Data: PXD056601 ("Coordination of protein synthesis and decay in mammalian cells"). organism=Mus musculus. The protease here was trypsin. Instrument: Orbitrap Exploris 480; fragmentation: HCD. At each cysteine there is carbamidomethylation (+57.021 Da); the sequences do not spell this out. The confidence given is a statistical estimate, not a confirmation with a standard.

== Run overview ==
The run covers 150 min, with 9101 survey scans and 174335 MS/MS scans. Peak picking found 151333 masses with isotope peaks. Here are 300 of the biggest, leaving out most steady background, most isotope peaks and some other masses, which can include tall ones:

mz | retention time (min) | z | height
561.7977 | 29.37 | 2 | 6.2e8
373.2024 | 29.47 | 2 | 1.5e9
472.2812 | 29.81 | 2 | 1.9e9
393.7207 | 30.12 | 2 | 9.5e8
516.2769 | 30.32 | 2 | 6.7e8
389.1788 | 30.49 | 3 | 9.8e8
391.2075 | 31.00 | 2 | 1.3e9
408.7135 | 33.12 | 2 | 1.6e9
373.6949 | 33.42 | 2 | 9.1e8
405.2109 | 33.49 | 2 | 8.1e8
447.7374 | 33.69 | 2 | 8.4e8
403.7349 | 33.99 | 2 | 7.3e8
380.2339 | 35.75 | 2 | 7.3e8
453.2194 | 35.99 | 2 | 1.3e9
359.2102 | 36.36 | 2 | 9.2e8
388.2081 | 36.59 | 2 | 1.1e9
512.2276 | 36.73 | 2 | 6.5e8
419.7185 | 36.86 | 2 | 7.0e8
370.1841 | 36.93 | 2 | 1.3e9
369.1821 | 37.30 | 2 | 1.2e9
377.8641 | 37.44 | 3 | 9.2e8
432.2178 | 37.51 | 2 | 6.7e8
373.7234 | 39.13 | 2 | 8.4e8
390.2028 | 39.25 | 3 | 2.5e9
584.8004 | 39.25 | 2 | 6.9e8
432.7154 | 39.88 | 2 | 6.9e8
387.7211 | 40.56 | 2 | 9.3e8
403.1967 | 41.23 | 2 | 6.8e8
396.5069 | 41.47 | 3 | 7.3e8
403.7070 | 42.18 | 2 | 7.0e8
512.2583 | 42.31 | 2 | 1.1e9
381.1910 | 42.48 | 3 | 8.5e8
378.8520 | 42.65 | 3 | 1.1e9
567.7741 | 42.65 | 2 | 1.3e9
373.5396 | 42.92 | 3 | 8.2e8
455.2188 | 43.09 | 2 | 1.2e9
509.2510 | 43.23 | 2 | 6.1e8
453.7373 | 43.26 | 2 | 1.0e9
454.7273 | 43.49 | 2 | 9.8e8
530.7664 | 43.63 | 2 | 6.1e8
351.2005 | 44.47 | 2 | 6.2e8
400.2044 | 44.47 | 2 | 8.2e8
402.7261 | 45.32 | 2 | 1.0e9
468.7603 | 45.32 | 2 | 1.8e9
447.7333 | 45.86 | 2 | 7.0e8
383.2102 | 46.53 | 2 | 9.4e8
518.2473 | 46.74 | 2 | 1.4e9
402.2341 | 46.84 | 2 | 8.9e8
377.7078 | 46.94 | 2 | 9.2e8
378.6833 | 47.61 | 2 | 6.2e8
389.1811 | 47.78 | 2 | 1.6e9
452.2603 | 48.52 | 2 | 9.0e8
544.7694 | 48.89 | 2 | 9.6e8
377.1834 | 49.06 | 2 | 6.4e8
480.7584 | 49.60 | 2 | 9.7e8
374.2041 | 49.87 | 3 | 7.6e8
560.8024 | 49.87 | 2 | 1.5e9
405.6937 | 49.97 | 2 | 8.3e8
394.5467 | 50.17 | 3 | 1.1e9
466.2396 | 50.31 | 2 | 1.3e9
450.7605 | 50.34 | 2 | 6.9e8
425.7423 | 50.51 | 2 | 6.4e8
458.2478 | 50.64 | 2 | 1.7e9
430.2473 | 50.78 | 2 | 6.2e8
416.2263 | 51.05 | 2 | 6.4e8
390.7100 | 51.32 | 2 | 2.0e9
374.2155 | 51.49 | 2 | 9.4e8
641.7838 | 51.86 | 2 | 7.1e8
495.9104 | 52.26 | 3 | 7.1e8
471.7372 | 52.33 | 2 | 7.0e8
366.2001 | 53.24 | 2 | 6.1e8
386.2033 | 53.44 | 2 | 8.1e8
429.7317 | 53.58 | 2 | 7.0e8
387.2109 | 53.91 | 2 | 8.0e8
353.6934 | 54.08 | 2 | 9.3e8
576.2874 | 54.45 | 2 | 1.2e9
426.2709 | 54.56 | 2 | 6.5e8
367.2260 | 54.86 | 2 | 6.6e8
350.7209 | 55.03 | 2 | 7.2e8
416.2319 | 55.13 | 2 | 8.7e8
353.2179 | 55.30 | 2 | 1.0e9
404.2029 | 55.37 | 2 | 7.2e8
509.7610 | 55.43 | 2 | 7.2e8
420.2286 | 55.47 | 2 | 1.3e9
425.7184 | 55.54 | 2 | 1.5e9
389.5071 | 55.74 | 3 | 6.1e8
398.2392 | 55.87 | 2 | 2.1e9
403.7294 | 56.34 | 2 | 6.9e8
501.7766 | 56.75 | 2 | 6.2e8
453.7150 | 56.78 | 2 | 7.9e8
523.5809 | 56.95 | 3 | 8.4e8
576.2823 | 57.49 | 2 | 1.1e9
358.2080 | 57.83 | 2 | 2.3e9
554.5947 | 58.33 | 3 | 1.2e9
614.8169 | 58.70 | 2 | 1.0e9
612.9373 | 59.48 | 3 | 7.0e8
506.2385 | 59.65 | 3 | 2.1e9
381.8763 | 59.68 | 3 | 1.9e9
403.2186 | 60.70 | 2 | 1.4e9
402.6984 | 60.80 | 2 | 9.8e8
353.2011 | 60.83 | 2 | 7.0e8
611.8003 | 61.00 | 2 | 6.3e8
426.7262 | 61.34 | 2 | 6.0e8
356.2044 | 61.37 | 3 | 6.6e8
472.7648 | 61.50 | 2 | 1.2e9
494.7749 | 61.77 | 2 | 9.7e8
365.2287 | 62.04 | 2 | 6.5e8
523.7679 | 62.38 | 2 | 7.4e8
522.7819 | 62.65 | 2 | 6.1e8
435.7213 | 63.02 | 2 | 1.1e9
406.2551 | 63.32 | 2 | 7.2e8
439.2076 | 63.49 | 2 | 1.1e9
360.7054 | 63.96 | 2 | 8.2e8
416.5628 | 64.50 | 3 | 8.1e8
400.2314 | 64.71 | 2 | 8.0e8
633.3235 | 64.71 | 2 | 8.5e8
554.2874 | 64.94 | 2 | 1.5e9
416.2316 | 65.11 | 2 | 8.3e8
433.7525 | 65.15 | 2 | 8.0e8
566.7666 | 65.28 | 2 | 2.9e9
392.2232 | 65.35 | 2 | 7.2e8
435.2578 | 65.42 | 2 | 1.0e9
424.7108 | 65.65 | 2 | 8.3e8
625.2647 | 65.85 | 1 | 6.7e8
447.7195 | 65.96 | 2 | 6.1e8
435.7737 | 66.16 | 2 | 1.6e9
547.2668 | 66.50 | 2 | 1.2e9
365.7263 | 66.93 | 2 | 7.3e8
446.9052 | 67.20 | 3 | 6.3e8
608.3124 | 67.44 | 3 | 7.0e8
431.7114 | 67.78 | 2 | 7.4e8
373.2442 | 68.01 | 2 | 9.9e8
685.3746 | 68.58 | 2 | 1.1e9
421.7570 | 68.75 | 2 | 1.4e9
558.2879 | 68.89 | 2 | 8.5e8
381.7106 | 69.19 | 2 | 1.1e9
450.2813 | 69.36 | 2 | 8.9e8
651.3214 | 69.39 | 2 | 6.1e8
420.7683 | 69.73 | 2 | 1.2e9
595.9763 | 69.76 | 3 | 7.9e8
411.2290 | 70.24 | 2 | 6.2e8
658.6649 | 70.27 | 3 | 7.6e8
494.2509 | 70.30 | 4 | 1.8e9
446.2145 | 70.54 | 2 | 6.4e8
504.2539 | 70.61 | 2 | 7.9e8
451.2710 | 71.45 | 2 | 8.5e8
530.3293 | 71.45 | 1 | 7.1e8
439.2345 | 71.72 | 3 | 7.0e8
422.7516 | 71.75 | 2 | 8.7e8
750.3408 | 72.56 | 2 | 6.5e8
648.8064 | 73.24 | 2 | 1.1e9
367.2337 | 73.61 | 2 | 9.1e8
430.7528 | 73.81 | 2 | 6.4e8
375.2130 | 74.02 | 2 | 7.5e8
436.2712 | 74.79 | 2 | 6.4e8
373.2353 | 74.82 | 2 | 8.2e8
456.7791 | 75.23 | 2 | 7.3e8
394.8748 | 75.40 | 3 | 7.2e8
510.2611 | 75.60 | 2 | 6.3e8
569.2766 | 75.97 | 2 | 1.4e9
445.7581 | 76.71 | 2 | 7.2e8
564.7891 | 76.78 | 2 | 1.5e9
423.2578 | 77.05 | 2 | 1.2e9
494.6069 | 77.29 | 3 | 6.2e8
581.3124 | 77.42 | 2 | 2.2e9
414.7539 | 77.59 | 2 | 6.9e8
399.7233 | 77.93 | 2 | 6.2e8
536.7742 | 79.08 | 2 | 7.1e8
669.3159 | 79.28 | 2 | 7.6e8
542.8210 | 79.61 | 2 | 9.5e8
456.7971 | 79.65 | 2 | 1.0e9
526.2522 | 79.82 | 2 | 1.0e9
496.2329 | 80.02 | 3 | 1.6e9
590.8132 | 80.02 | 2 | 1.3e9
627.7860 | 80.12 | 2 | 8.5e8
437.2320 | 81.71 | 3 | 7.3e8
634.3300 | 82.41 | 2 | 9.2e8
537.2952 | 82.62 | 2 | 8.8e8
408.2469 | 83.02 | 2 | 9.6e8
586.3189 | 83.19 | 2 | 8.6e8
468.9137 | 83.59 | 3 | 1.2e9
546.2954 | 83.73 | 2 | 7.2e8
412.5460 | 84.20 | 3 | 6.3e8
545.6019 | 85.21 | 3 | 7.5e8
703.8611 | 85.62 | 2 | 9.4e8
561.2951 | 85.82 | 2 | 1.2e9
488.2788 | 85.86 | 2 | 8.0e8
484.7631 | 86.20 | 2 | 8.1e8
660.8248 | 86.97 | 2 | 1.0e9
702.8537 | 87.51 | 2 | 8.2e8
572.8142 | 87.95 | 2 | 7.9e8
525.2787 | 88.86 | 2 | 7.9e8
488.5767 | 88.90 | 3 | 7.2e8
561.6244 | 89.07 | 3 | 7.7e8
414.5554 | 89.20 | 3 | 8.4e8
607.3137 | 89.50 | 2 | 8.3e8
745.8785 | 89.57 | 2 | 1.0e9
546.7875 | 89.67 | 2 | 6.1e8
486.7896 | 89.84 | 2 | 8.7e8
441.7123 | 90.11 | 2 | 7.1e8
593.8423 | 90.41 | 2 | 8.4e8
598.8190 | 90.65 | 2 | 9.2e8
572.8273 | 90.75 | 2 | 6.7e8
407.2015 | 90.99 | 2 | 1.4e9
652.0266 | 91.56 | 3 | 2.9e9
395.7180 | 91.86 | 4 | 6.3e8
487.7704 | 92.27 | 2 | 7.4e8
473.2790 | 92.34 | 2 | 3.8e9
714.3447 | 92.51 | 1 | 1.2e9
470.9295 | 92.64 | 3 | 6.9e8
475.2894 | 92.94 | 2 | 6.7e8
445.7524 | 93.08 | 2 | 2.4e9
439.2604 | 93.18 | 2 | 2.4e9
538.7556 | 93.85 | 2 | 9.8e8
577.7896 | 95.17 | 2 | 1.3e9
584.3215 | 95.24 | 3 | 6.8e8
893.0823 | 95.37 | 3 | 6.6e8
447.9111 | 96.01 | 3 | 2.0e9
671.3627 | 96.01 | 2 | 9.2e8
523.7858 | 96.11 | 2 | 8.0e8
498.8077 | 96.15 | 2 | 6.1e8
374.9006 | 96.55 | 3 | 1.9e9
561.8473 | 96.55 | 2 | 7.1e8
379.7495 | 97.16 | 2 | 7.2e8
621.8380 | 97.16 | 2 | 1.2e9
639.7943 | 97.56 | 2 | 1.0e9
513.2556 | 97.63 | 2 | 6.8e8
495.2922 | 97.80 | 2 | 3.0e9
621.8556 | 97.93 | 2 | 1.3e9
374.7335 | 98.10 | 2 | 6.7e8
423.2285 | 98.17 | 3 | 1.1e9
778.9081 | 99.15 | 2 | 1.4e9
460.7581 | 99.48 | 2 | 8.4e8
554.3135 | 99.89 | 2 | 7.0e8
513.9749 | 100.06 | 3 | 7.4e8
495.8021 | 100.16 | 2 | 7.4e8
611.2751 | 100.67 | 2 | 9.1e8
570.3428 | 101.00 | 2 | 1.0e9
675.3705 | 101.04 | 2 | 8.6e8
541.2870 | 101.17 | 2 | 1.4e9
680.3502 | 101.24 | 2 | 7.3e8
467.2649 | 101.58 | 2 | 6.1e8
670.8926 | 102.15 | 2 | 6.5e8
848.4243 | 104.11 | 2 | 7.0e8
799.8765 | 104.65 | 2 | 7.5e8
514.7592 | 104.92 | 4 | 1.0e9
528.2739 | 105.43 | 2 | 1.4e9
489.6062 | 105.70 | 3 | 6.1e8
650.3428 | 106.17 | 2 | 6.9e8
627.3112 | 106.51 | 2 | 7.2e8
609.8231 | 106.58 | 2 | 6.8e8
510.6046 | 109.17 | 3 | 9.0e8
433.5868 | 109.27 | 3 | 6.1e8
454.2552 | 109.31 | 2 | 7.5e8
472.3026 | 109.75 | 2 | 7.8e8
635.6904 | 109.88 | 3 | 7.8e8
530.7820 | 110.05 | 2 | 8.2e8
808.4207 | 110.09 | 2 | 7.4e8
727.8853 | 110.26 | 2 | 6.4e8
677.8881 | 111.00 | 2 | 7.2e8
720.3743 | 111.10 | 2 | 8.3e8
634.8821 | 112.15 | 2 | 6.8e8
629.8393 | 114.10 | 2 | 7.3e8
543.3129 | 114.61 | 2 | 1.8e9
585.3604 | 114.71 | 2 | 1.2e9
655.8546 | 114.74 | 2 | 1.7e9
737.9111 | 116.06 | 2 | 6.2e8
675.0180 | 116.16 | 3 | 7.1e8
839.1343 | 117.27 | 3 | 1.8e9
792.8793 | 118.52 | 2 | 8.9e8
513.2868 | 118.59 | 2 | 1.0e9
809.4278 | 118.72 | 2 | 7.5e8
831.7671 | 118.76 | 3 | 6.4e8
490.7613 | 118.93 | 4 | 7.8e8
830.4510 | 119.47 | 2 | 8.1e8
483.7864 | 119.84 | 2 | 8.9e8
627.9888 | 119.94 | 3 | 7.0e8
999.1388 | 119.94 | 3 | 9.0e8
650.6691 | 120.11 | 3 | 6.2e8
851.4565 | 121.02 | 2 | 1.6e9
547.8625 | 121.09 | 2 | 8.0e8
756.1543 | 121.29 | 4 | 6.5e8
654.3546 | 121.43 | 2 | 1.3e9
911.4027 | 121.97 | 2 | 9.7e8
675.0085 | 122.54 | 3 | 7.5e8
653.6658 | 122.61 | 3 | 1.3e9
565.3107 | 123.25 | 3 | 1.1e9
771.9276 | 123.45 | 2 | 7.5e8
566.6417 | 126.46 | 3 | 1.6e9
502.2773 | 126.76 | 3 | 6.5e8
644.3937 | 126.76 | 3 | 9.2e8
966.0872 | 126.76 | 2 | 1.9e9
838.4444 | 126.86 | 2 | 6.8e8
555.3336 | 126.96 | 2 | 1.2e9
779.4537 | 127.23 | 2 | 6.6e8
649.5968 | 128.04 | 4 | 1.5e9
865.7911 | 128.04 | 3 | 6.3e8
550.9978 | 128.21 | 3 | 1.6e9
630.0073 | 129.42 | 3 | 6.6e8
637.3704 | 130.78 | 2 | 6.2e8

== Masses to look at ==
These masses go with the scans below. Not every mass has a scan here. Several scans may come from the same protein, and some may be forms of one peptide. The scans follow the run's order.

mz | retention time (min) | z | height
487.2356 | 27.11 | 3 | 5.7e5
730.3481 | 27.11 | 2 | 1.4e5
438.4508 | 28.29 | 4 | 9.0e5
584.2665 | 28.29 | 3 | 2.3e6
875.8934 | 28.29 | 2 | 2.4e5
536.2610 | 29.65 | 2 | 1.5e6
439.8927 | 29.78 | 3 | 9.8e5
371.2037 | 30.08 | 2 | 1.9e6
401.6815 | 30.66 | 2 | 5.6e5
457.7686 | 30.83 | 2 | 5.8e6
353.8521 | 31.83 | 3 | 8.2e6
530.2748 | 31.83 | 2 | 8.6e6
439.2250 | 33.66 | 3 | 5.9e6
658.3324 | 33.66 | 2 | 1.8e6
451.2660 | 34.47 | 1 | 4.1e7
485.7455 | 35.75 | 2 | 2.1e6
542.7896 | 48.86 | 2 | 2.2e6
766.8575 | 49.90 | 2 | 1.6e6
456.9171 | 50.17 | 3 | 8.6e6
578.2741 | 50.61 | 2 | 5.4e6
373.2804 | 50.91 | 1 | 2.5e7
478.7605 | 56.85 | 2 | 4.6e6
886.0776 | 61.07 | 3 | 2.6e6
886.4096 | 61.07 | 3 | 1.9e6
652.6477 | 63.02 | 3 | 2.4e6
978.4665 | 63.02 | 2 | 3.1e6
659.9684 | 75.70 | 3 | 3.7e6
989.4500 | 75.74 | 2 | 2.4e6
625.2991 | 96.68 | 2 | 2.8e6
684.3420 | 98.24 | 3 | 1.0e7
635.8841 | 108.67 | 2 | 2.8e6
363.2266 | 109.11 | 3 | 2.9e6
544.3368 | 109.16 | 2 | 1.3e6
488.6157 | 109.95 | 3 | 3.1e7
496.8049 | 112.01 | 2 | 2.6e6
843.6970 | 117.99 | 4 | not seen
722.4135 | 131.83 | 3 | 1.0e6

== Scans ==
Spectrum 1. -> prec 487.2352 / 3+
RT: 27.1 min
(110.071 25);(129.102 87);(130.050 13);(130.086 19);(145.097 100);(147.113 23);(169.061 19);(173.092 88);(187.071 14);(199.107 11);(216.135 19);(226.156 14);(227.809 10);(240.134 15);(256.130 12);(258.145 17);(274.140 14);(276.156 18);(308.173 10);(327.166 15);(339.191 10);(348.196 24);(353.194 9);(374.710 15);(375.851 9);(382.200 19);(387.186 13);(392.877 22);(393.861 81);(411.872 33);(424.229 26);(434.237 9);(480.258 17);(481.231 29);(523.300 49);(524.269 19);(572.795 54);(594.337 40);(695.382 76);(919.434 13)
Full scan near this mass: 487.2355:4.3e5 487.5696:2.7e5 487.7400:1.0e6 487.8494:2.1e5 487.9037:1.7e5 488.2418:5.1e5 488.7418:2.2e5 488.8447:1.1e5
Matches: {"EGEPKEQEKEEK": "very strong, 99%"}
Fragment annotation: y(1)-H2O (129.102) | y(9)^2+ (572.795) | parent-H2O^3+ (481.231) | y(1) (147.113) | y(1)-NH3 (130.086) | b(2)-H2O (169.061) | y(8)^2+ (524.269) | y(9)^3+ (382.200) | y(2) (276.156) | y(2)-H2O (258.145) | b(2) (187.071) | y(3)-H2O (387.186) | y(7) (919.434)

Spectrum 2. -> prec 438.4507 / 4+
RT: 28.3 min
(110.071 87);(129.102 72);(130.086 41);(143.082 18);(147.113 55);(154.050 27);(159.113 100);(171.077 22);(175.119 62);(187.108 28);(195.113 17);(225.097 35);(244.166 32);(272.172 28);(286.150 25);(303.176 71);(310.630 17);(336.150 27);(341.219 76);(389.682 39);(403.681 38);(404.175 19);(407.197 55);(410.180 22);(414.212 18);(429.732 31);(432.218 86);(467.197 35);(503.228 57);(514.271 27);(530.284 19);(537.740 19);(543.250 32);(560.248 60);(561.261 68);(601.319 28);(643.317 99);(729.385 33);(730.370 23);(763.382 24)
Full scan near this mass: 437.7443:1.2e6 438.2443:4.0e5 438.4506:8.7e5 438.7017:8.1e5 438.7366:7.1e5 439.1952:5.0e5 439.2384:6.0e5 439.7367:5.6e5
Matches: {"SVSHGSNHAQNAEEQR": "very strong, 99%"}
Fragment annotation: a(2) (159.113) | imm(H) (110.071) | y(3) (432.218) | y(2) (303.176) | y(4) (561.261) | y(1) (175.119) | b(11)^2+ (560.248) | b(10)^2+ (503.228) | b(8)^2+ (403.681) | SH internal (225.097) | y(4)-H2O (543.250) | b(2) (187.108) | y(2)-NH3 (286.150) | SNHA internal (410.180) | y(3)-H2O (414.212)

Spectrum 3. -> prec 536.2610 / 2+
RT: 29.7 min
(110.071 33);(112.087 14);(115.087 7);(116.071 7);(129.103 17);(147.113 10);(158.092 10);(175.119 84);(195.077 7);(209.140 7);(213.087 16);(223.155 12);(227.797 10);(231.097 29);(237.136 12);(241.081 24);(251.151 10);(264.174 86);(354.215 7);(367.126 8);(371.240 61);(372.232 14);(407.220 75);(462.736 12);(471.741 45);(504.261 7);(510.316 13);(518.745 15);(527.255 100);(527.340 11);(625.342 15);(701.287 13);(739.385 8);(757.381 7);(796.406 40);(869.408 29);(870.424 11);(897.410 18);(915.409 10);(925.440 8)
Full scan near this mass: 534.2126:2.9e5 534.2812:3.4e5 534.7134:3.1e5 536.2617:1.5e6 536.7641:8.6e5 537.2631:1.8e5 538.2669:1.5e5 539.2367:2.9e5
Matches: {"EEGNDRPVR": "very strong, 99%"}
Fragment annotation: parent-H2O^2+ (527.255) | y(4)^2+ (264.174) | y(1) (175.119) | y(7)^2+ (407.220) | y(3) (371.240) | y(8)^2+ (471.741) | y(7)-NH3 (796.406) | a(8) (869.408) | a(2) (231.097) | b(2)-H2O (241.081) | b(8) (897.410) | y(5)-NH3 (625.342) | imm(R-NH3) (112.087) | y(4)-NH3 (510.316) | b(6) (701.287) | y(8)-H2O^2+ (462.736) | y(4) (527.340) | y(1)-NH3 (158.092) | y(6)-NH3 (739.385) | y(3)-NH3 (354.215)

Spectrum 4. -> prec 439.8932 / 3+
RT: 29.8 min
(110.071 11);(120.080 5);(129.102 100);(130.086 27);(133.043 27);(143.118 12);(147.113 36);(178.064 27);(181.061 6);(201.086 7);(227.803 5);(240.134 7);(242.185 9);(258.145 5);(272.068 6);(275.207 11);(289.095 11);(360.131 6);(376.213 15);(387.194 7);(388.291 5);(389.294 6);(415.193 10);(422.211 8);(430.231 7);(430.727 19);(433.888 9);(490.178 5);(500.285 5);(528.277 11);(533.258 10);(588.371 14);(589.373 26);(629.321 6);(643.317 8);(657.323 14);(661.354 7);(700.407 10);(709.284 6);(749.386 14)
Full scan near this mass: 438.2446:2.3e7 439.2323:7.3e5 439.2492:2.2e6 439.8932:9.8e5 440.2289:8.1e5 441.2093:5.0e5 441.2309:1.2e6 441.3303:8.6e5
Matches: {"ERELEKEQEK": "very strong, 99%"}
Fragment annotation: y(1)-H2O (129.102) | y(1) (147.113) | y(1)-NH3 (130.086) | b(5) (657.323) | b(4) (528.277) | b(3) (415.193) | y(4) (533.258) | parent-H2O^3+ (433.888) | y(5) (661.354) | a(3) (387.194) | y(2)-H2O (258.145) | a(4) (500.285)

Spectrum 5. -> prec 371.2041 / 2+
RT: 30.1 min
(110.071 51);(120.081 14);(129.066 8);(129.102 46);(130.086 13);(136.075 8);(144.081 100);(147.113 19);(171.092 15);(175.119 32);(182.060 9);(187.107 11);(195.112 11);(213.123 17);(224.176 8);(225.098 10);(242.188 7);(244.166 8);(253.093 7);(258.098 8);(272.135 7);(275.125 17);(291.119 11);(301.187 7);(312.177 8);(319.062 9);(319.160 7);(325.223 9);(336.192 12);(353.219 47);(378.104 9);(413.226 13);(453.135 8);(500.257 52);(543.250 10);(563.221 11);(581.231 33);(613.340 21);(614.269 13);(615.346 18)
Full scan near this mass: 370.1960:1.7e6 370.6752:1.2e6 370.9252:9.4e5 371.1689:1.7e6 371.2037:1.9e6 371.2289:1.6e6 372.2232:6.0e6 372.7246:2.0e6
Matches: {"GALSTHR": "very strong, 99%"}
Fragment annotation: y(4) (500.257) | imm(H) (110.071) | y(1) (175.119) | y(5) (613.340) | y(3) (413.226) | y(2) (312.177) | b(2) (129.066)

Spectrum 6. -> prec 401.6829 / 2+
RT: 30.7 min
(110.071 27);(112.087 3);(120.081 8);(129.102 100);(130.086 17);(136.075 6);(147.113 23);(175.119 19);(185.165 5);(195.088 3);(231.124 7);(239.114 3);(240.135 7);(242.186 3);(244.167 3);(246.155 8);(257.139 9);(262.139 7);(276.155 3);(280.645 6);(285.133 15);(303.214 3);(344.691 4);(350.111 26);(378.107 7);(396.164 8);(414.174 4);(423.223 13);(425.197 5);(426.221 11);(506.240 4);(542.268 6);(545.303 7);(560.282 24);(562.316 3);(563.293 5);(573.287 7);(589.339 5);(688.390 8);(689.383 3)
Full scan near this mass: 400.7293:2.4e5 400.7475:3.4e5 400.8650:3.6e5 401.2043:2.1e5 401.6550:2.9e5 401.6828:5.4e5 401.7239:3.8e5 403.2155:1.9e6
Matches: {"NDFGGHR": "strong, 95%"}
Fragment annotation: imm(H) (110.071) | y(1) (175.119) | y(4) (426.221) | imm(F) (120.081) | y(5) (573.287) | imm(R-NH3) (112.087)

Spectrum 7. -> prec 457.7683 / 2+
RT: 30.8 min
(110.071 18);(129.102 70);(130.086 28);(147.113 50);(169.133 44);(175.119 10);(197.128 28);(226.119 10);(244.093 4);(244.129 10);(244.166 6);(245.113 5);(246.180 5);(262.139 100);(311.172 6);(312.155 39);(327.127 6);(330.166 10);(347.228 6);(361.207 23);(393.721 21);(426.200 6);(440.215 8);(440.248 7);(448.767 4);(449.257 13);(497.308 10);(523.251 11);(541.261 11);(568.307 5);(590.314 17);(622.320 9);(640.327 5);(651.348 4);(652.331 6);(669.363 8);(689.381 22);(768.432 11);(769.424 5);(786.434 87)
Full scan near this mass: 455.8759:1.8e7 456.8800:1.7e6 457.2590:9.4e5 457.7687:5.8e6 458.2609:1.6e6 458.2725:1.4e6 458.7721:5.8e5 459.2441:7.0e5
Matches: {"KPVNETVK": "very strong, 99%"}
Fragment annotation: y(7) (786.434) | y(1)-H2O (129.102) | y(1) (147.113) | ETV-H2O internal (312.155) | y(1)-NH3 (130.086) | y(6) (689.381) | y(7)^2+ (393.721) | y(5) (590.314) | parent-NH3^2+ (449.257) | PVNET internal (541.261) | ETV internal (330.166) | PVNE internal (440.215) | y(3) (347.228) | PVN internal (311.172) | b(6)-NH3 (652.331) | y(2) (246.180) | PVNETV internal (640.327) | b(5) (568.307) | parent-H2O^2+ (448.767) | b(6)-H2O (651.348)

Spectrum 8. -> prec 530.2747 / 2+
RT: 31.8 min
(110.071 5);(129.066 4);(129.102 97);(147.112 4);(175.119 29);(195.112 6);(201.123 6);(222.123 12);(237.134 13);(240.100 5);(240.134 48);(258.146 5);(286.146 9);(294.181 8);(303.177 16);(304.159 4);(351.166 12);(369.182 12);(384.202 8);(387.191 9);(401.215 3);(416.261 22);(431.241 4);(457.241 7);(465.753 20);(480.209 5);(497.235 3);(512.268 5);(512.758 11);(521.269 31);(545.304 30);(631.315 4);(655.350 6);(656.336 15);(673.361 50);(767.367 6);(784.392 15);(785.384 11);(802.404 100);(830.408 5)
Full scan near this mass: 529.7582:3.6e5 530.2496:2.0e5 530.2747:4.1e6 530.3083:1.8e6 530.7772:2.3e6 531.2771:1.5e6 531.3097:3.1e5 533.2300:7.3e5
Matches: {"EKEQELQR": "very strong, 99%"}
Fragment annotation: y(6) (802.404) | y(5) (673.361) | b(2)-H2O (240.134) | parent-H2O^2+ (521.269) | y(4) (545.304) | y(1) (175.119) | y(3) (416.261) | y(7)^2+ (465.753) | y(2) (303.177) | y(5)-NH3 (656.336) | y(6)-H2O (784.392) | y(6)-NH3 (785.384) | b(3) (387.191) | y(7)-NH3^2+ (457.241) | y(5)-H2O (655.350) | b(2) (258.146) | b(4)-H2O (497.235)

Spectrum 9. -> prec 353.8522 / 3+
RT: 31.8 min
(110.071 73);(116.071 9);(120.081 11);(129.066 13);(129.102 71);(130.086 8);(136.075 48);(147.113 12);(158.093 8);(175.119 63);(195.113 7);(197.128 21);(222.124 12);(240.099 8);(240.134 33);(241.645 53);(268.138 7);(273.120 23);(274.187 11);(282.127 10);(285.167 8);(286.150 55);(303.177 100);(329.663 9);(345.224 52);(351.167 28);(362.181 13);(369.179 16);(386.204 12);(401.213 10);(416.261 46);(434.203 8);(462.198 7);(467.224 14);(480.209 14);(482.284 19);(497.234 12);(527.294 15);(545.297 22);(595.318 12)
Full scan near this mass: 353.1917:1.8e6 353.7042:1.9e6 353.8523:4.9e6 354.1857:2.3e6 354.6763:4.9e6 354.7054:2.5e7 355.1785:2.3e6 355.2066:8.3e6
The same neutral mass as scan 8, in a different charge state and at about the same time. Recurring here: that scan's y(1), y(2), y(3) and y(4).
Matches: {"EKEQELQR": "very strong, 98%"}
Fragment annotation: y(2) (303.177) | y(1) (175.119) | y(2)-NH3 (286.150) | y(3) (416.261) | b(2)-H2O (240.134) | y(4) (545.297) | b(3)-H2O (369.179) | y(4)-H2O (527.294) | KEQ internal (386.204) | b(4)-H2O (497.234) | y(1)-NH3 (158.093) | y(2)-H2O (285.167) | y(6)^3+ (268.138)

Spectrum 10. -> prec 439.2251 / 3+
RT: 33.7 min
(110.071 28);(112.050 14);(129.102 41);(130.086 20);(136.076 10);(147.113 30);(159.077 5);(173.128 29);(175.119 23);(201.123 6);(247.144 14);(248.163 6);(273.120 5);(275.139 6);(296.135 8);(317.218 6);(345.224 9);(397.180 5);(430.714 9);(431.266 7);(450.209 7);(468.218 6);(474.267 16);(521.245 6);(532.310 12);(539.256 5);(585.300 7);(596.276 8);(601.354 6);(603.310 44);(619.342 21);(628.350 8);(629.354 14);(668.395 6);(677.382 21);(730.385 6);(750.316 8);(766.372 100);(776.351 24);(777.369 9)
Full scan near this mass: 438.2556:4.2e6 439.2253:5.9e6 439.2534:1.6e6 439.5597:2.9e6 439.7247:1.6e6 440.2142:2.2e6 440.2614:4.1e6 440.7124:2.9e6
Matches: {"TGHTAAGTSTNGIK": "very strong, 99%"}
Fragment annotation: y(1)-H2O (129.102) | y(1) (147.113) | imm(H) (110.071) | y(6) (619.342) | y(1)-NH3 (130.086) | y(5) (532.310) | b(3) (296.135) | b(7) (596.276) | b(5)-H2O (450.209) | y(4) (431.266) | y(3) (317.218) | b(6)-H2O (521.245) | b(5) (468.218) | TNG internal (273.120) | b(2) (159.077) | b(6) (539.256) | b(4) (397.180)

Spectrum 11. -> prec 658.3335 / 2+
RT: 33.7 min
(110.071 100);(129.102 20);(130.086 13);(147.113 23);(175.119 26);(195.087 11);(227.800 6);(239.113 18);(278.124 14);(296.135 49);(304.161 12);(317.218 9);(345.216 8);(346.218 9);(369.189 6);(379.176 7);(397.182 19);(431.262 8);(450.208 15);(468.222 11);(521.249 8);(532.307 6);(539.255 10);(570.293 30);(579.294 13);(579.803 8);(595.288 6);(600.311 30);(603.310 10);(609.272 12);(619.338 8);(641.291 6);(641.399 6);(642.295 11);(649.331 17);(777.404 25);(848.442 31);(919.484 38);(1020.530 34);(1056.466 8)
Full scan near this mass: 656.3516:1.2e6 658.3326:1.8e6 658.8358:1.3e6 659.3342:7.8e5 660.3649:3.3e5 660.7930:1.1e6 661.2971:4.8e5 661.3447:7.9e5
The same neutral mass as scan 10, at another charge and at about the same time. Shared peaks include that scan's b(4), b(5), b(6), y(1), y(3), y(4), y(5) and y(6).
Matches: {"TGHTAAGTSTNGIK": "very strong, 99%"}
Fragment annotation: imm(H) (110.071) | b(3) (296.135) | y(10) (919.484) | y(11) (1020.530) | y(9) (848.442) | y(12)-H2O^2+ (570.293) | y(8) (777.404) | y(1) (147.113) | y(1)-H2O (129.102) | b(4) (397.182) | HT internal (239.113) | parent-H2O^2+ (649.331) | b(5)-H2O (450.208) | b(3)-H2O (278.124) | y(12)^2+ (579.294) | y(1)-NH3 (130.086) | b(5) (468.222) | GH internal (195.087) | b(6) (539.255) | y(3) (317.218) | b(6)-H2O (521.249) | y(4) (431.262) | y(6) (619.338) | b(12) (1056.466) | b(4)-H2O (379.176) | y(5) (532.307) | a(4) (369.189)

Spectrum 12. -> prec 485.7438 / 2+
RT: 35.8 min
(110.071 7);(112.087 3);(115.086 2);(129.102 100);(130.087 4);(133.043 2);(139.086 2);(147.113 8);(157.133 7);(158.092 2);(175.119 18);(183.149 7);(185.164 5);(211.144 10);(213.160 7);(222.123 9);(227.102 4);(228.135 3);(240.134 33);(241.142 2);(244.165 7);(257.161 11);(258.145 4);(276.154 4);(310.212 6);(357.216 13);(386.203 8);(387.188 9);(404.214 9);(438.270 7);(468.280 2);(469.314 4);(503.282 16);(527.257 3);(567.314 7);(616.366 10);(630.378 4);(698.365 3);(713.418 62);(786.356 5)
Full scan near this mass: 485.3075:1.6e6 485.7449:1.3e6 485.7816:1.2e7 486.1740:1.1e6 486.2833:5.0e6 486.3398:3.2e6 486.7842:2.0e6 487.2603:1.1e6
Matches: {"AICVHDGAK": "strong, 90%"}
Fragment annotation: y(1)-H2O (129.102) | y(3)-H2O (257.161) | y(1) (147.113) | imm(H) (110.071) | a(2) (157.133) | y(7) (786.356) | y(3)-NH3 (258.145) | y(1)-NH3 (130.087) | y(5) (527.257) | imm(C(cam)) (133.043)
Probable co-eluting peptide: EKPLVQEK/2 at m/z 485.78, with y(2) (276.154) | y(3) (404.214) | b(4) (468.280) | y(4) (503.282) | y(5) (616.366) | y(6) (713.418)

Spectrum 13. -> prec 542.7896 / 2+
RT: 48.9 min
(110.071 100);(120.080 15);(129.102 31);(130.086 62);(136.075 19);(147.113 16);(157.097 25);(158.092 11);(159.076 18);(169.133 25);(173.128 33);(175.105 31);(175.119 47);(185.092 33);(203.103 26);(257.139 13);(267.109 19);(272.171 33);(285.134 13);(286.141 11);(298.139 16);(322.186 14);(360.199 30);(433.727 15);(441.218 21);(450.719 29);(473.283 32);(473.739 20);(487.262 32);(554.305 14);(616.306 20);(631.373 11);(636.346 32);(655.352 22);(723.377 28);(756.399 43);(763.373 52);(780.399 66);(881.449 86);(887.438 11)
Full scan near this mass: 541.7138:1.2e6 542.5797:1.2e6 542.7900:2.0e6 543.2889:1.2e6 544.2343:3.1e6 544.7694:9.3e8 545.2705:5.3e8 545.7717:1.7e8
Matches: {"SATGHTLLER": "strong, 90%"}
Fragment annotation: imm(H) (110.071) | y(1) (175.119) | b(2) (159.076) | y(1)-NH3 (158.092) | y(5) (631.373)
Probable co-eluting peptide: TTTGSYIANR/2 at m/z 542.27, with b(2) (203.103) | y(3) (360.199) | y(4) (473.283) | y(5) (636.346) | y(6) (723.377) | y(7) (780.399) | y(8) (881.449)

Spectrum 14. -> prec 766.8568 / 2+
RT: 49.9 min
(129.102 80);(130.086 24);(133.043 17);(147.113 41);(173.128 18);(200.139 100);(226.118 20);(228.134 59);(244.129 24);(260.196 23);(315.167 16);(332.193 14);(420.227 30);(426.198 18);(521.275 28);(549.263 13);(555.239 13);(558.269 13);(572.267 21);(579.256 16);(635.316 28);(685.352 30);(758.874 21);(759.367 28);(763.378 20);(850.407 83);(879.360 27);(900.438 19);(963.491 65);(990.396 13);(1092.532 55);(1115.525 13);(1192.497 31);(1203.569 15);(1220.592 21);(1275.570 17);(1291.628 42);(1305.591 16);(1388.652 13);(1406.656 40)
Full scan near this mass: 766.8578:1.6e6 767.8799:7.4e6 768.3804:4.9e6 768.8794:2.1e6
Matches: {"NIIGQQGDQSCANK": "strong, 90%"}
Fragment annotation: a(2) (200.139) | y(1)-H2O (129.102) | b(2) (228.134) | y(1) (147.113) | y(11) (1192.497) | y(8) (879.360) | y(2)-NH3 (244.129) | y(1)-NH3 (130.086) | imm(C(cam)) (133.043) | y(5) (579.256) | y(3)-NH3 (315.167) | y(12) (1305.591) | y(3) (332.193) | y(9)-NH3 (990.396)

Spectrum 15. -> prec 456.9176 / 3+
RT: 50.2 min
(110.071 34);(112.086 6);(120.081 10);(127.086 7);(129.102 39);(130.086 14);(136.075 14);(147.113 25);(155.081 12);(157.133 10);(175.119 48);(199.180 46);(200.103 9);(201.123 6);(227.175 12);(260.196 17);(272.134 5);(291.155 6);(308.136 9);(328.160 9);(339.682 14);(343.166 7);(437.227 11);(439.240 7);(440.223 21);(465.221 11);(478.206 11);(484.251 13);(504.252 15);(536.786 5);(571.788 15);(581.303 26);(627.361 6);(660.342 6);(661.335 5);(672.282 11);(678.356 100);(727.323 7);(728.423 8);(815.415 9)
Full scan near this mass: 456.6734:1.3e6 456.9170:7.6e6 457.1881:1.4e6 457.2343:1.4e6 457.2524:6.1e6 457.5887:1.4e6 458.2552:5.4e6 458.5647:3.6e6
Matches: {"LLAQQHPPPPDR": "very strong, 99%"}
Fragment annotation: y(6) (678.356) | y(1) (175.119) | a(2) (199.180) | imm(H) (110.071) | y(5) (581.303) | y(10)^2+ (571.788) | y(6)^2+ (339.682) | y(4) (484.251) | b(2) (227.175) | AQQH internal (465.221) | AQQ internal (328.160) | y(7) (815.415) | AQ internal (200.103) | y(6)-H2O (660.342) | y(5)^2+ (291.155) | imm(R-NH3) (112.086) | y(6)-NH3 (661.335) | y(2)-H2O (272.134)

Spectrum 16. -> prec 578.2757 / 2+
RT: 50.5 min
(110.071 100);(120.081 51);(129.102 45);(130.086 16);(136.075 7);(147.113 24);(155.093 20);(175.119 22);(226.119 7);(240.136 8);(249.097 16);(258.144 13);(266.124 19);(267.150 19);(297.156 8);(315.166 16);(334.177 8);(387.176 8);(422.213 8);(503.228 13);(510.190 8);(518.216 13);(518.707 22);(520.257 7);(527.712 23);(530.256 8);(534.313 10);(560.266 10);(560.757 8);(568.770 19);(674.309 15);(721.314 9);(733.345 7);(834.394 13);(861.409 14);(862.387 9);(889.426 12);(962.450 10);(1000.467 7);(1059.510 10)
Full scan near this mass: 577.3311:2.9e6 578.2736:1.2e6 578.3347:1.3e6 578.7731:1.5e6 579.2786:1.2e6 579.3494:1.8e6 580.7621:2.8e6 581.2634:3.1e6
Matches: {"FFSEQQQNK": "strong, 90%"}
Fragment annotation: imm(F) (120.081) | y(1)-H2O (129.102) | y(1) (147.113) | a(2) (267.150) | y(1)-NH3 (130.086) | y(7) (861.409)

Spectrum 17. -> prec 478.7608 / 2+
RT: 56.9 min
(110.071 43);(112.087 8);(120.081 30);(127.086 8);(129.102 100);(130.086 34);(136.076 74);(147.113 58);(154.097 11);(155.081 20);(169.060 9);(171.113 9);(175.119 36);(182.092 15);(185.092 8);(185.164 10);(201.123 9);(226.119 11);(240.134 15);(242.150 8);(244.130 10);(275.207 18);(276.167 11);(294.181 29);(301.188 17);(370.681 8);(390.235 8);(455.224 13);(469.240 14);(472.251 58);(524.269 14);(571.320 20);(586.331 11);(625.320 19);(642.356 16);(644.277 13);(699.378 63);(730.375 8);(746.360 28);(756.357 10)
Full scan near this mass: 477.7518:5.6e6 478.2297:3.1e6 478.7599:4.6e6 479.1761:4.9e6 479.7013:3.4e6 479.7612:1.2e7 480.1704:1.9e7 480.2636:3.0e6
Matches: {"GSLGAVPAER": "very strong, 99%"}
Fragment annotation: y(7) (699.378) | y(4) (472.251) | y(1) (175.119) | y(5) (571.320) | y(6) (642.356) | b(3)-H2O (240.134) | y(4)-NH3 (455.224) | LGA internal (242.150) | imm(R-NH3) (112.087)

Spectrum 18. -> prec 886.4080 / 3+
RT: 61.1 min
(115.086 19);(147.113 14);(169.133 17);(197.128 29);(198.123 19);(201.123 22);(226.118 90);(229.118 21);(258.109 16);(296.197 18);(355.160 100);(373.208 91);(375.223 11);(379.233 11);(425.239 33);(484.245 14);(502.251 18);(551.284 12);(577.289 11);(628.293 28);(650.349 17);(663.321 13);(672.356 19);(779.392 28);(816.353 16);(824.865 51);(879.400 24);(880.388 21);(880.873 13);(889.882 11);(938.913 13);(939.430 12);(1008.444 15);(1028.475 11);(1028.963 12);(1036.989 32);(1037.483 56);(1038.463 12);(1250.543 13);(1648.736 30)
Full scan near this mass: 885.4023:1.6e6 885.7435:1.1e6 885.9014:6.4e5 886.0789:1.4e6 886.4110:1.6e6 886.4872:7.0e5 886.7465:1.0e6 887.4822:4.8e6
Matches: {"VEPQEPVVEPATENQESENNCKK via the M+2 peak": "moderate, 75%", "VEPQ(deam)EPVVEPATENQESENNCKK via the M+1 peak": "very weak, 10%"}
The extra dalton could be deamidation or an isotope peak.
Fragment annotation (best match): EPQ internal (355.160) | y(18)^2+ iso1 (1037.483) | y(14)^2+ (824.865) | EPVV internal (425.239) | y(18)^2+ (1036.989) | y(14) (1648.736) | b(7) (779.392) | y(7) (879.400) | a(2) (201.123) | y(15)-H2O^2+ (880.388) | b(2) (229.118) | PVV internal (296.197) | PQEPVV internal (650.349) | y(14)-NH3^2+ (816.353) | y(8) (1008.444) | y(1) (147.113) | y(15)-NH3^2+ (880.873) | y(10) (1250.543) | y(16)^2+ (938.913) | y(5) (663.321) | PQEPV internal (551.284) | y(18)-NH3^2+ (1028.475)

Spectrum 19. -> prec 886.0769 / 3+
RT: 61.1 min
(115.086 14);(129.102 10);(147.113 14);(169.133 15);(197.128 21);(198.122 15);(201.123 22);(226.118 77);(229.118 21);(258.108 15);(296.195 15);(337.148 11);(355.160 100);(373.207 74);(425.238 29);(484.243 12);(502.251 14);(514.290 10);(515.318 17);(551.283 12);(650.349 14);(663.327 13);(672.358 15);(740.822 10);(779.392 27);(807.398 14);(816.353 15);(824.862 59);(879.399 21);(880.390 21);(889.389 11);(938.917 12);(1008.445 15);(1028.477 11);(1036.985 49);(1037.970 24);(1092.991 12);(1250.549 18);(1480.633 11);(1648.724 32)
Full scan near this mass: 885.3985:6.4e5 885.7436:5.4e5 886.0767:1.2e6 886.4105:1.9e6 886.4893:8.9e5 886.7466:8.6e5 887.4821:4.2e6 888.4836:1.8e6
Matches: {"VEPQEPVVEPATENQESENNCKK via the M+1 peak": "very strong, 98%"}
Fragment annotation: EPQ internal (355.160) | PQ internal (226.118) | y(14)^2+ (824.862) | y(18)^2+ (1036.985) | y(14) (1648.724) | EPVV internal (425.238) | b(7) (779.392) | a(2) (201.123) | y(7) (879.399) | y(15)-H2O^2+ (880.390) | PV internal (197.128) | b(2) (229.118) | y(10) (1250.549) | QE internal (258.108) | PVV internal (296.195) | PV-CO internal (169.133) | y(8) (1008.445) | PQ-CO internal (198.122) | y(14)-NH3^2+ (816.353) | PQEPVV internal (650.349) | y(1) (147.113) | y(5) (663.327) | PQEPV internal (551.283) | y(19)-NH3^2+ (1092.991) | y(16)^2+ (938.917) | y(15)^2+ (889.389) | EPQ-H2O internal (337.148) | y(12) (1480.633) | y(18)-NH3^2+ (1028.477) | y(1)-H2O (129.102) | y(12)^2+ (740.822)

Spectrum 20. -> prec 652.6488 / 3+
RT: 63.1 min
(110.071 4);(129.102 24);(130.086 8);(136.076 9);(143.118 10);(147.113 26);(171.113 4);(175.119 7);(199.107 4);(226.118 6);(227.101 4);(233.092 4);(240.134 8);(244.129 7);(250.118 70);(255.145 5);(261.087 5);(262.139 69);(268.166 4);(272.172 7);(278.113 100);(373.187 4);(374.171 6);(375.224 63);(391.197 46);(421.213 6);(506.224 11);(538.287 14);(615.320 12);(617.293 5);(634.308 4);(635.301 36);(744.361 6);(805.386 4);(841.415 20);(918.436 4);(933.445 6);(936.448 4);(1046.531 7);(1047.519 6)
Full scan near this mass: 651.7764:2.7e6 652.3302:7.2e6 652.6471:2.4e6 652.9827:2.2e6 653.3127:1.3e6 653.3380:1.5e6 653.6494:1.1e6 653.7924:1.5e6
Matches: {"ETTQVVQEAEPESGAQPR": "strong, 90%"}
Fragment annotation: y(8) (841.415) | y(6) (615.320) | y(1) (175.119) | y(2) (272.172) | y(7) (744.361) | y(8)^2+ (421.213) | y(2)-NH3 (255.145)

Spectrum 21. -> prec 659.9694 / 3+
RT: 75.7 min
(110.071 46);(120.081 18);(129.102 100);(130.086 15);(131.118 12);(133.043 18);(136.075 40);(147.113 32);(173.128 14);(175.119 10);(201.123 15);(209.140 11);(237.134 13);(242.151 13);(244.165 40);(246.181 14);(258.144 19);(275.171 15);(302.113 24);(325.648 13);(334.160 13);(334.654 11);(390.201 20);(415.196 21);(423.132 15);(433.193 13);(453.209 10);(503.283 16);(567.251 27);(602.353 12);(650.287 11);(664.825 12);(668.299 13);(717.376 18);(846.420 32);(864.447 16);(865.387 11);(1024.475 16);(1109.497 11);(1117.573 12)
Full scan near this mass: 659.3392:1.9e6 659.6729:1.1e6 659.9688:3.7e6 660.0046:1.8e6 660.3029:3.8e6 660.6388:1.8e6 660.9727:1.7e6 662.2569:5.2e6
Matches: {"HVDTNTQSACFDVIDQK": "very strong, 99%"}
Fragment annotation: y(1)-H2O (129.102) | imm(H) (110.071) | y(1) (147.113) | b(5) (567.251) | y(3) (390.201) | y(2)-NH3 (258.144) | y(6) (717.376) | imm(F) (120.081) | imm(C(cam)) (133.043) | y(4) (503.283) | y(8) (1024.475) | y(7) (864.447) | y(1)-NH3 (130.086) | y(2) (275.171) | CFD internal (423.132) | b(8)-H2O^2+ (433.193) | b(2) (237.134) | b(6)-H2O^2+ (325.648) | b(6) (668.299) | y(5) (602.353) | b(6)^2+ (334.654) | b(8)-H2O (865.387) | a(2) (209.140) | b(6)-H2O (650.287) | b(4) (453.209)

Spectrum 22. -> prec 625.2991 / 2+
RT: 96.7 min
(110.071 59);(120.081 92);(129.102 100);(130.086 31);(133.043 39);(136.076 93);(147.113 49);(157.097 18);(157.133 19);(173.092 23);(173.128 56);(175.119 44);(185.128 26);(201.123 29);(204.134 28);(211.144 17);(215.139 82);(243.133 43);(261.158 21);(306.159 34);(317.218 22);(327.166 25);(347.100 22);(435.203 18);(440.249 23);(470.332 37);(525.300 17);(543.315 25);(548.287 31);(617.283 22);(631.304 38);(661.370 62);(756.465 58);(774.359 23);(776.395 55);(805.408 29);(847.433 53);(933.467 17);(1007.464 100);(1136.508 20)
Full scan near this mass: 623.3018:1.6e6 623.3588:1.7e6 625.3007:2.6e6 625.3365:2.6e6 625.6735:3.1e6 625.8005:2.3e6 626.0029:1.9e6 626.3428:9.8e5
Matches: {"LECADLLEMR": "very strong, 99%"}
Fragment annotation: y(8) (1007.464) | a(2) (215.139) | y(5) (661.370) | y(6) (776.395) | y(7) (847.433) | y(1) (175.119) | b(2) (243.133) | imm(C(cam)) (133.043) | y(2) (306.159) | y(4) (548.287) | CAD internal (347.100) | y(9) (1136.508) | y(3) (435.203)
Probable co-eluting peptide: KEALTFDQANPTQILGK/3 at m/z 625.34, with y(1) (147.113) | y(2) (204.134) | y(3) (317.218) | b(5) (543.315) | y(7) (756.465) | b(7) (805.408) | b(8) (933.467)

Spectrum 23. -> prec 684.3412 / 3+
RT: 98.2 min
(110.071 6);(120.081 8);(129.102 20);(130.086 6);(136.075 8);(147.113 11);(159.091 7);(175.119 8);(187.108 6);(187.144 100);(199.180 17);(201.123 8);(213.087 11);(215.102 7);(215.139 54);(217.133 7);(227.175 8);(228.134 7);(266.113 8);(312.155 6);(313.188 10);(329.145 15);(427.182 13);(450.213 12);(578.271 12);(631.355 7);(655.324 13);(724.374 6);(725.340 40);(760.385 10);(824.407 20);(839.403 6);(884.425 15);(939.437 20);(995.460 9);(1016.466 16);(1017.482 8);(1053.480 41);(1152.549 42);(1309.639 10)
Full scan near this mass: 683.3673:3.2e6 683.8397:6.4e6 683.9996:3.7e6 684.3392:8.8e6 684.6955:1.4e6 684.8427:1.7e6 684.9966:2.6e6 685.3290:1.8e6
Matches: {"QGPFPSKPPVPDNDEIWK": "weak, 60%"}
Fragment annotation: y(1)-H2O (129.102) | y(8) (1016.466) | y(11)^2+ (655.324) | y(1) (147.113) | y(11) (1309.639) | b(3)-NH3 (266.113) | imm(F) (120.081) | imm(W) (159.091) | y(1)-NH3 (130.086) | b(7)-H2O (724.374)

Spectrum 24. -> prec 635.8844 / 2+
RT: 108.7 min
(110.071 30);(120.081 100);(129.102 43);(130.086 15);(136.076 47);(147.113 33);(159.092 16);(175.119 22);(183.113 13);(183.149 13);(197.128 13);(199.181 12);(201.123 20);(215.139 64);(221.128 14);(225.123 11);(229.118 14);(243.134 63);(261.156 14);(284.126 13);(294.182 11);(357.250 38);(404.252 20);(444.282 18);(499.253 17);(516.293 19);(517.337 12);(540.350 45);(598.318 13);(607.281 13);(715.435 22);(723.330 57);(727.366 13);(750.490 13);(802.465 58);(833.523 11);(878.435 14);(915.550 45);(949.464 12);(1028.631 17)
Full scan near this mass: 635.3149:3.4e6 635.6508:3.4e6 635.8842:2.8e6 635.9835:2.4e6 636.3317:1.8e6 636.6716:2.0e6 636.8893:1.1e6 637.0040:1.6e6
Matches: {"ELILSGTLSPIK": "very strong, 99%"}
Fragment annotation: a(2) (215.139) | b(2) (243.134) | y(8) (802.465) | y(9) (915.550) | y(1)-H2O (129.102) | y(3) (357.250) | y(1) (147.113) | y(7) (715.435) | y(4) (444.282) | y(10) (1028.631) | y(1)-NH3 (130.086) | b(2)-H2O (225.123)
Probable co-eluting peptide: IEQQVEVEADDMISAVK/3 at m/z 635.31, with y(4) (404.252) | b(4) (499.253) | y(5) (517.337) | b(5) (598.318) | b(6) (727.366) | y(9) (949.464)

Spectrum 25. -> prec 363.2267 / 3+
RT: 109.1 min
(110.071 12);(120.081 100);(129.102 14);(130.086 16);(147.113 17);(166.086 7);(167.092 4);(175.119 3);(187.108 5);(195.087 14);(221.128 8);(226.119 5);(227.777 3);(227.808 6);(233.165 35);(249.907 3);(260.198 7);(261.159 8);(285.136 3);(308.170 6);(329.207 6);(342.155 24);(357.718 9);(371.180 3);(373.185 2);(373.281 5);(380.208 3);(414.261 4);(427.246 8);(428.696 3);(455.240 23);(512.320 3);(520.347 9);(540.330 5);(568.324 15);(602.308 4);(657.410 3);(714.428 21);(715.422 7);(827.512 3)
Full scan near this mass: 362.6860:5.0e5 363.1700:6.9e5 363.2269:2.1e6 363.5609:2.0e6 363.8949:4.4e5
Matches: {"LFIGHFLLK": "very strong, 99%"}
Fragment annotation: imm(F) (120.081) | a(2) (233.165) | GHF internal (342.155) | FIGH internal (455.240) | y(6) (714.428) | y(1) (147.113) | y(1)-NH3 (130.086) | b(5) (568.324) | GH internal (195.087) | y(1)-H2O (129.102) | imm(H) (110.071) | y(6)^2+ (357.718) | y(4) (520.347) | b(2) (261.159) | y(2) (260.198) | IGH internal (308.170) | y(5)^2+ (329.207) | a(5) (540.330) | y(3) (373.281) | GH-CO internal (167.092) | y(7)^2+ (414.261) | y(7) (827.512) | y(5) (657.410) | HF internal (285.136)

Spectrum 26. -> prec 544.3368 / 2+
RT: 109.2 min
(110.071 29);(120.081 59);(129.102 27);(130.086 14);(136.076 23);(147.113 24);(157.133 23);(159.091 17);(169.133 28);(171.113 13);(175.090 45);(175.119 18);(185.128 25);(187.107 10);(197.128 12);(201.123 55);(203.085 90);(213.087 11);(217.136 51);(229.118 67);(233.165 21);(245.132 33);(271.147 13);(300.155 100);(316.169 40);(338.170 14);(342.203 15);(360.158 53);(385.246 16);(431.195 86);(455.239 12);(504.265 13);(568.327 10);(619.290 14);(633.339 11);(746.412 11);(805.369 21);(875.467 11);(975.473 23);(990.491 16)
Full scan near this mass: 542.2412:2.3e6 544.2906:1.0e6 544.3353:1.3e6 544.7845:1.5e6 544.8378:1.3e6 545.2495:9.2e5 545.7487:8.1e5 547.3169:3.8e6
Matches: {"LFIGHFLLK": "strong, 90%"}
Fragment annotation: imm(F) (120.081) | imm(H) (110.071) | y(1)-H2O (129.102) | y(1) (147.113) | a(2) (233.165) | y(1)-NH3 (130.086) | b(5) (568.327)

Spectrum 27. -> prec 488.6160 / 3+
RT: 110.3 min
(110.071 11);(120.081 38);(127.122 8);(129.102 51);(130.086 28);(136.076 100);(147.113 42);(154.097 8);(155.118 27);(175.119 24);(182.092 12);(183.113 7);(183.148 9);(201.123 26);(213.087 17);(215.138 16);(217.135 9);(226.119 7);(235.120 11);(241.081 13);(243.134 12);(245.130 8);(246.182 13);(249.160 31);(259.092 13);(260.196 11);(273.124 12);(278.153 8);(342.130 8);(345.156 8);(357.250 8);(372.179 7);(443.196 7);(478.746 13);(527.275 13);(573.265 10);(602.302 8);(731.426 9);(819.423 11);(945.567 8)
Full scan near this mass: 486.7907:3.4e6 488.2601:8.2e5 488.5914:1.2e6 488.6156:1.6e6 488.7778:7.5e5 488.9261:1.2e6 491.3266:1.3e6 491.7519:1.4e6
Matches: {"YILETLLKEDVK": "strong, 90%"}
Fragment annotation: imm(Y) (136.076) | y(1)-H2O (129.102) | y(1) (147.113) | a(2) (249.160) | y(1)-NH3 (130.086) | y(2) (246.182) | y(6) (731.426) | y(8) (945.567)

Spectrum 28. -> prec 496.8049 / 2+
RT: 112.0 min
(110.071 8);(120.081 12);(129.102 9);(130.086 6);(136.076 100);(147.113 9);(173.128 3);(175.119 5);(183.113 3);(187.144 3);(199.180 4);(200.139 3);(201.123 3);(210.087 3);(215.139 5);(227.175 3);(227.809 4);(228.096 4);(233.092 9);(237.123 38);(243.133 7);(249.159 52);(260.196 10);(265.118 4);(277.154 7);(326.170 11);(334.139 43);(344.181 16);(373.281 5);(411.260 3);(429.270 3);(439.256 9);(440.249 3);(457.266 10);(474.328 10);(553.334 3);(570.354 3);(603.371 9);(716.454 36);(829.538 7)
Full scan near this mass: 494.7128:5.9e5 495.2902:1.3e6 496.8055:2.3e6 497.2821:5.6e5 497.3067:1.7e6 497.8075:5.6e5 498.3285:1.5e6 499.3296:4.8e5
Relative to scan 27, the neutral mass is about 471.23 Da lighter. Shared peaks include scan 27's y(1). Moved by the same mass: that scan's y(6) to 260.196 (y(2) here), y(8) to 474.328 (y(4) here).
Matches: {"YILETLLK": "very strong, 99%"}
Fragment annotation: imm(Y) (136.076) | a(2) (249.159) | y(6) (716.454) | LET internal (344.181) | LET-H2O internal (326.170) | y(2) (260.196) | ILET internal (457.266) | y(4) (474.328) | y(1)-H2O (129.102) | y(1) (147.113) | y(5) (603.371) | LE internal (243.133) | y(7) (829.538) | b(2) (277.154) | y(1)-NH3 (130.086) | TL internal (215.139) | y(3) (373.281) | IL-CO internal (199.180) | TL-CO internal (187.144) | IL internal (227.175)

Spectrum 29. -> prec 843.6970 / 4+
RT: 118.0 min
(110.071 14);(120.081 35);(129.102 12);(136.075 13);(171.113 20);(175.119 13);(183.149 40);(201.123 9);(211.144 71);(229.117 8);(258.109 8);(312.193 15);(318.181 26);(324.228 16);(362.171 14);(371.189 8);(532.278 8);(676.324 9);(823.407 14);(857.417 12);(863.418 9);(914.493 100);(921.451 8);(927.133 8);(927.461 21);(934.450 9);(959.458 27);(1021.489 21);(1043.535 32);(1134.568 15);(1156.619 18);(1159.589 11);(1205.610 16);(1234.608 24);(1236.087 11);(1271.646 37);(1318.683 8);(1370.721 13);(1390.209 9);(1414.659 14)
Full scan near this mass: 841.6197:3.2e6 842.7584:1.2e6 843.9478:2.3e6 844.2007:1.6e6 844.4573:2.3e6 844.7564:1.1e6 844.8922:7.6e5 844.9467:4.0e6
Matches: {"LGVPLLPLTPAVYHGATEKPTEQPVEESGWR": "weak, 60%"}
Fragment annotation: y(8) (959.458) | y(22)^2+ (1234.608) | y(25)^3+ iso1 (927.461) | b(2) (171.113) | PLL internal (324.228) | PLT internal (312.193) | imm(H) (110.071) | y(12) (1414.659) | y(22)^3+ (823.407) | imm(Y) (136.075) | y(1) (175.119) | y(25)^2+ (1390.209) | y(25)^3+ (927.133)

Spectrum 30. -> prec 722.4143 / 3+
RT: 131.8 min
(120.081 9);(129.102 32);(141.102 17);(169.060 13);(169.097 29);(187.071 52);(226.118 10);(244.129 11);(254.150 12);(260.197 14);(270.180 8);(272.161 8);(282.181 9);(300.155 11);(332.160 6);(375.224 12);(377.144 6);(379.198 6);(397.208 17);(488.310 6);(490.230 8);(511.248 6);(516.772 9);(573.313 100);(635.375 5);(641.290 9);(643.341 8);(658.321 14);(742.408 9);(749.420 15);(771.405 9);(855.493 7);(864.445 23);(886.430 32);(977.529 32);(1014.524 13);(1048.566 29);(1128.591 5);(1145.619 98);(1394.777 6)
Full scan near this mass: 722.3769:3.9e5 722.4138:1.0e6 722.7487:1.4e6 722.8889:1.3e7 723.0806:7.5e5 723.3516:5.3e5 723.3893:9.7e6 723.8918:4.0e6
Matches: {"GVLAPYAVPSELLLVEEIPR": "strong, 90%"}
Fragment annotation: a(2) (129.102) | y(6) (742.408) | y(5) (643.341) | b(3) (270.180) | y(7) (855.493) | y(12) (1394.777)

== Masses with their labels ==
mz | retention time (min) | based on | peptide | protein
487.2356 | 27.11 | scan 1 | EGEPKEQEKEEK | Prrc2c
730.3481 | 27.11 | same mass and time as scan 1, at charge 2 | EGEPKEQEKEEK | Prrc2c
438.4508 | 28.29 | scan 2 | SVSHGSNHAQNAEEQR | Prrc2c
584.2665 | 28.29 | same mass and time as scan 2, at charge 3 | SVSHGSNHAQNAEEQR | Prrc2c
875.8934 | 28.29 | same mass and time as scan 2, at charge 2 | SVSHGSNHAQNAEEQR | Prrc2c
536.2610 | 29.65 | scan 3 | EEGNDRPVR | Prrc2c
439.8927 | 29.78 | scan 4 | ERELEKEQEK | Prrc2c
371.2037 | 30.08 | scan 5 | GALSTHR | Acsf3
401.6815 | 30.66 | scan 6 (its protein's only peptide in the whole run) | NDFGGHR | Sema3a (rests on one peptide)
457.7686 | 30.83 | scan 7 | KPVNETVK | Rfc1
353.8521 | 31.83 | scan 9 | EKEQELQR | Prrc2c
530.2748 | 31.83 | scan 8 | EKEQELQR | Prrc2c
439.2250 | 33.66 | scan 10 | TGHTAAGTSTNGIK | Aga
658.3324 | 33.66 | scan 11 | TGHTAAGTSTNGIK | Aga
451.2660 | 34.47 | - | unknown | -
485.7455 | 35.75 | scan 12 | AICVHDGAK | Dars2
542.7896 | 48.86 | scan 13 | SATGHTLLER | Acsf3
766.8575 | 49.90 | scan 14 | NIIGQQGDQSCANK | Rfc1
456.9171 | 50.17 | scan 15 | LLAQQHPPPPDR | Prrc2c
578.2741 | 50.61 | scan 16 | FFSEQQQNK | Prrc2c
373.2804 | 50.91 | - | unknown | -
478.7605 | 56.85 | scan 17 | GSLGAVPAER | Ptar1
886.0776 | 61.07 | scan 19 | VEPQEPVVEPATENQESENNCKK via the M+1 peak | Prrc2c
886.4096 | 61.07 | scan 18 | VEPQEPVVEPATENQESENNCKK via the M+2 peak (uncertain) | Prrc2c
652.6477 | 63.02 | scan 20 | ETTQVVQEAEPESGAQPR | Prrc2c
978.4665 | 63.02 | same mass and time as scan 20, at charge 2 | ETTQVVQEAEPESGAQPR | Prrc2c
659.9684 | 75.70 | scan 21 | HVDTNTQSACFDVIDQK | Prrc2c
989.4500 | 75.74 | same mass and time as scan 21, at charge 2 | HVDTNTQSACFDVIDQK | Prrc2c
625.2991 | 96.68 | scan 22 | LECADLLEMR | Dars2
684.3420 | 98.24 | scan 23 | QGPFPSKPPVPDNDEIWK (uncertain) | Prrc2c, if the peptide is right
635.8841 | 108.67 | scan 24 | ELILSGTLSPIK | Ptar1
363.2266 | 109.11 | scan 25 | LFIGHFLLK | Nom1
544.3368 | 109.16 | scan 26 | LFIGHFLLK | Nom1
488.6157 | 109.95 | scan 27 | YILETLLKEDVK | Dars2
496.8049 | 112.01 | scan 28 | YILETLLK | Dars2
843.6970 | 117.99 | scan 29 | LGVPLLPLTPAVYHGATEKPTEQPVEESGWR (uncertain) | Acsf3, if the peptide is right
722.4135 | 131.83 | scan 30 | GVLAPYAVPSELLLVEEIPR | Acsf3

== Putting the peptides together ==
- Scans 1, 2, 3, 4, 8, 9, 15, 16, 18, 19, 20 and 21: 10 peptides of Protein PRRC2C (Prrc2c, Q3TLH4). These scans cover residues 413-424, 523-532, 551-558, 565-599, 616-633, 861-877, 899-914, 978-986 and 2776-2784 of its 2846 residues. Scan 23 may belong here too.
- Scans 5, 13 and 30: 3 peptides of Malonate--CoA ligase ACSF3, mitochondrial (Acsf3, Q3URE1). These scans cover residues 211-217, 345-354 and 537-556 of its 583 residues. Scan 29 may belong here too.
- Scans 7 and 14: 2 peptides of Replication factor C subunit 1 (Rfc1, P35601). These scans cover residues 15-22 and 581-594 of its 1131 residues.
- Scans 12, 22, 27 and 28: 4 peptides of Aspartate--tRNA ligase, mitochondrial (Dars2, Q8BIP0). These scans cover residues 368-376, 456-465 and 550-561 of its 653 residues.
- Scans 17 and 24: 2 peptides of Protein prenyltransferase alpha subunit repeat containing 1 (Ptar1, A0A494B9V8). These scans cover residues 110-121 and 163-172 of its 424 residues.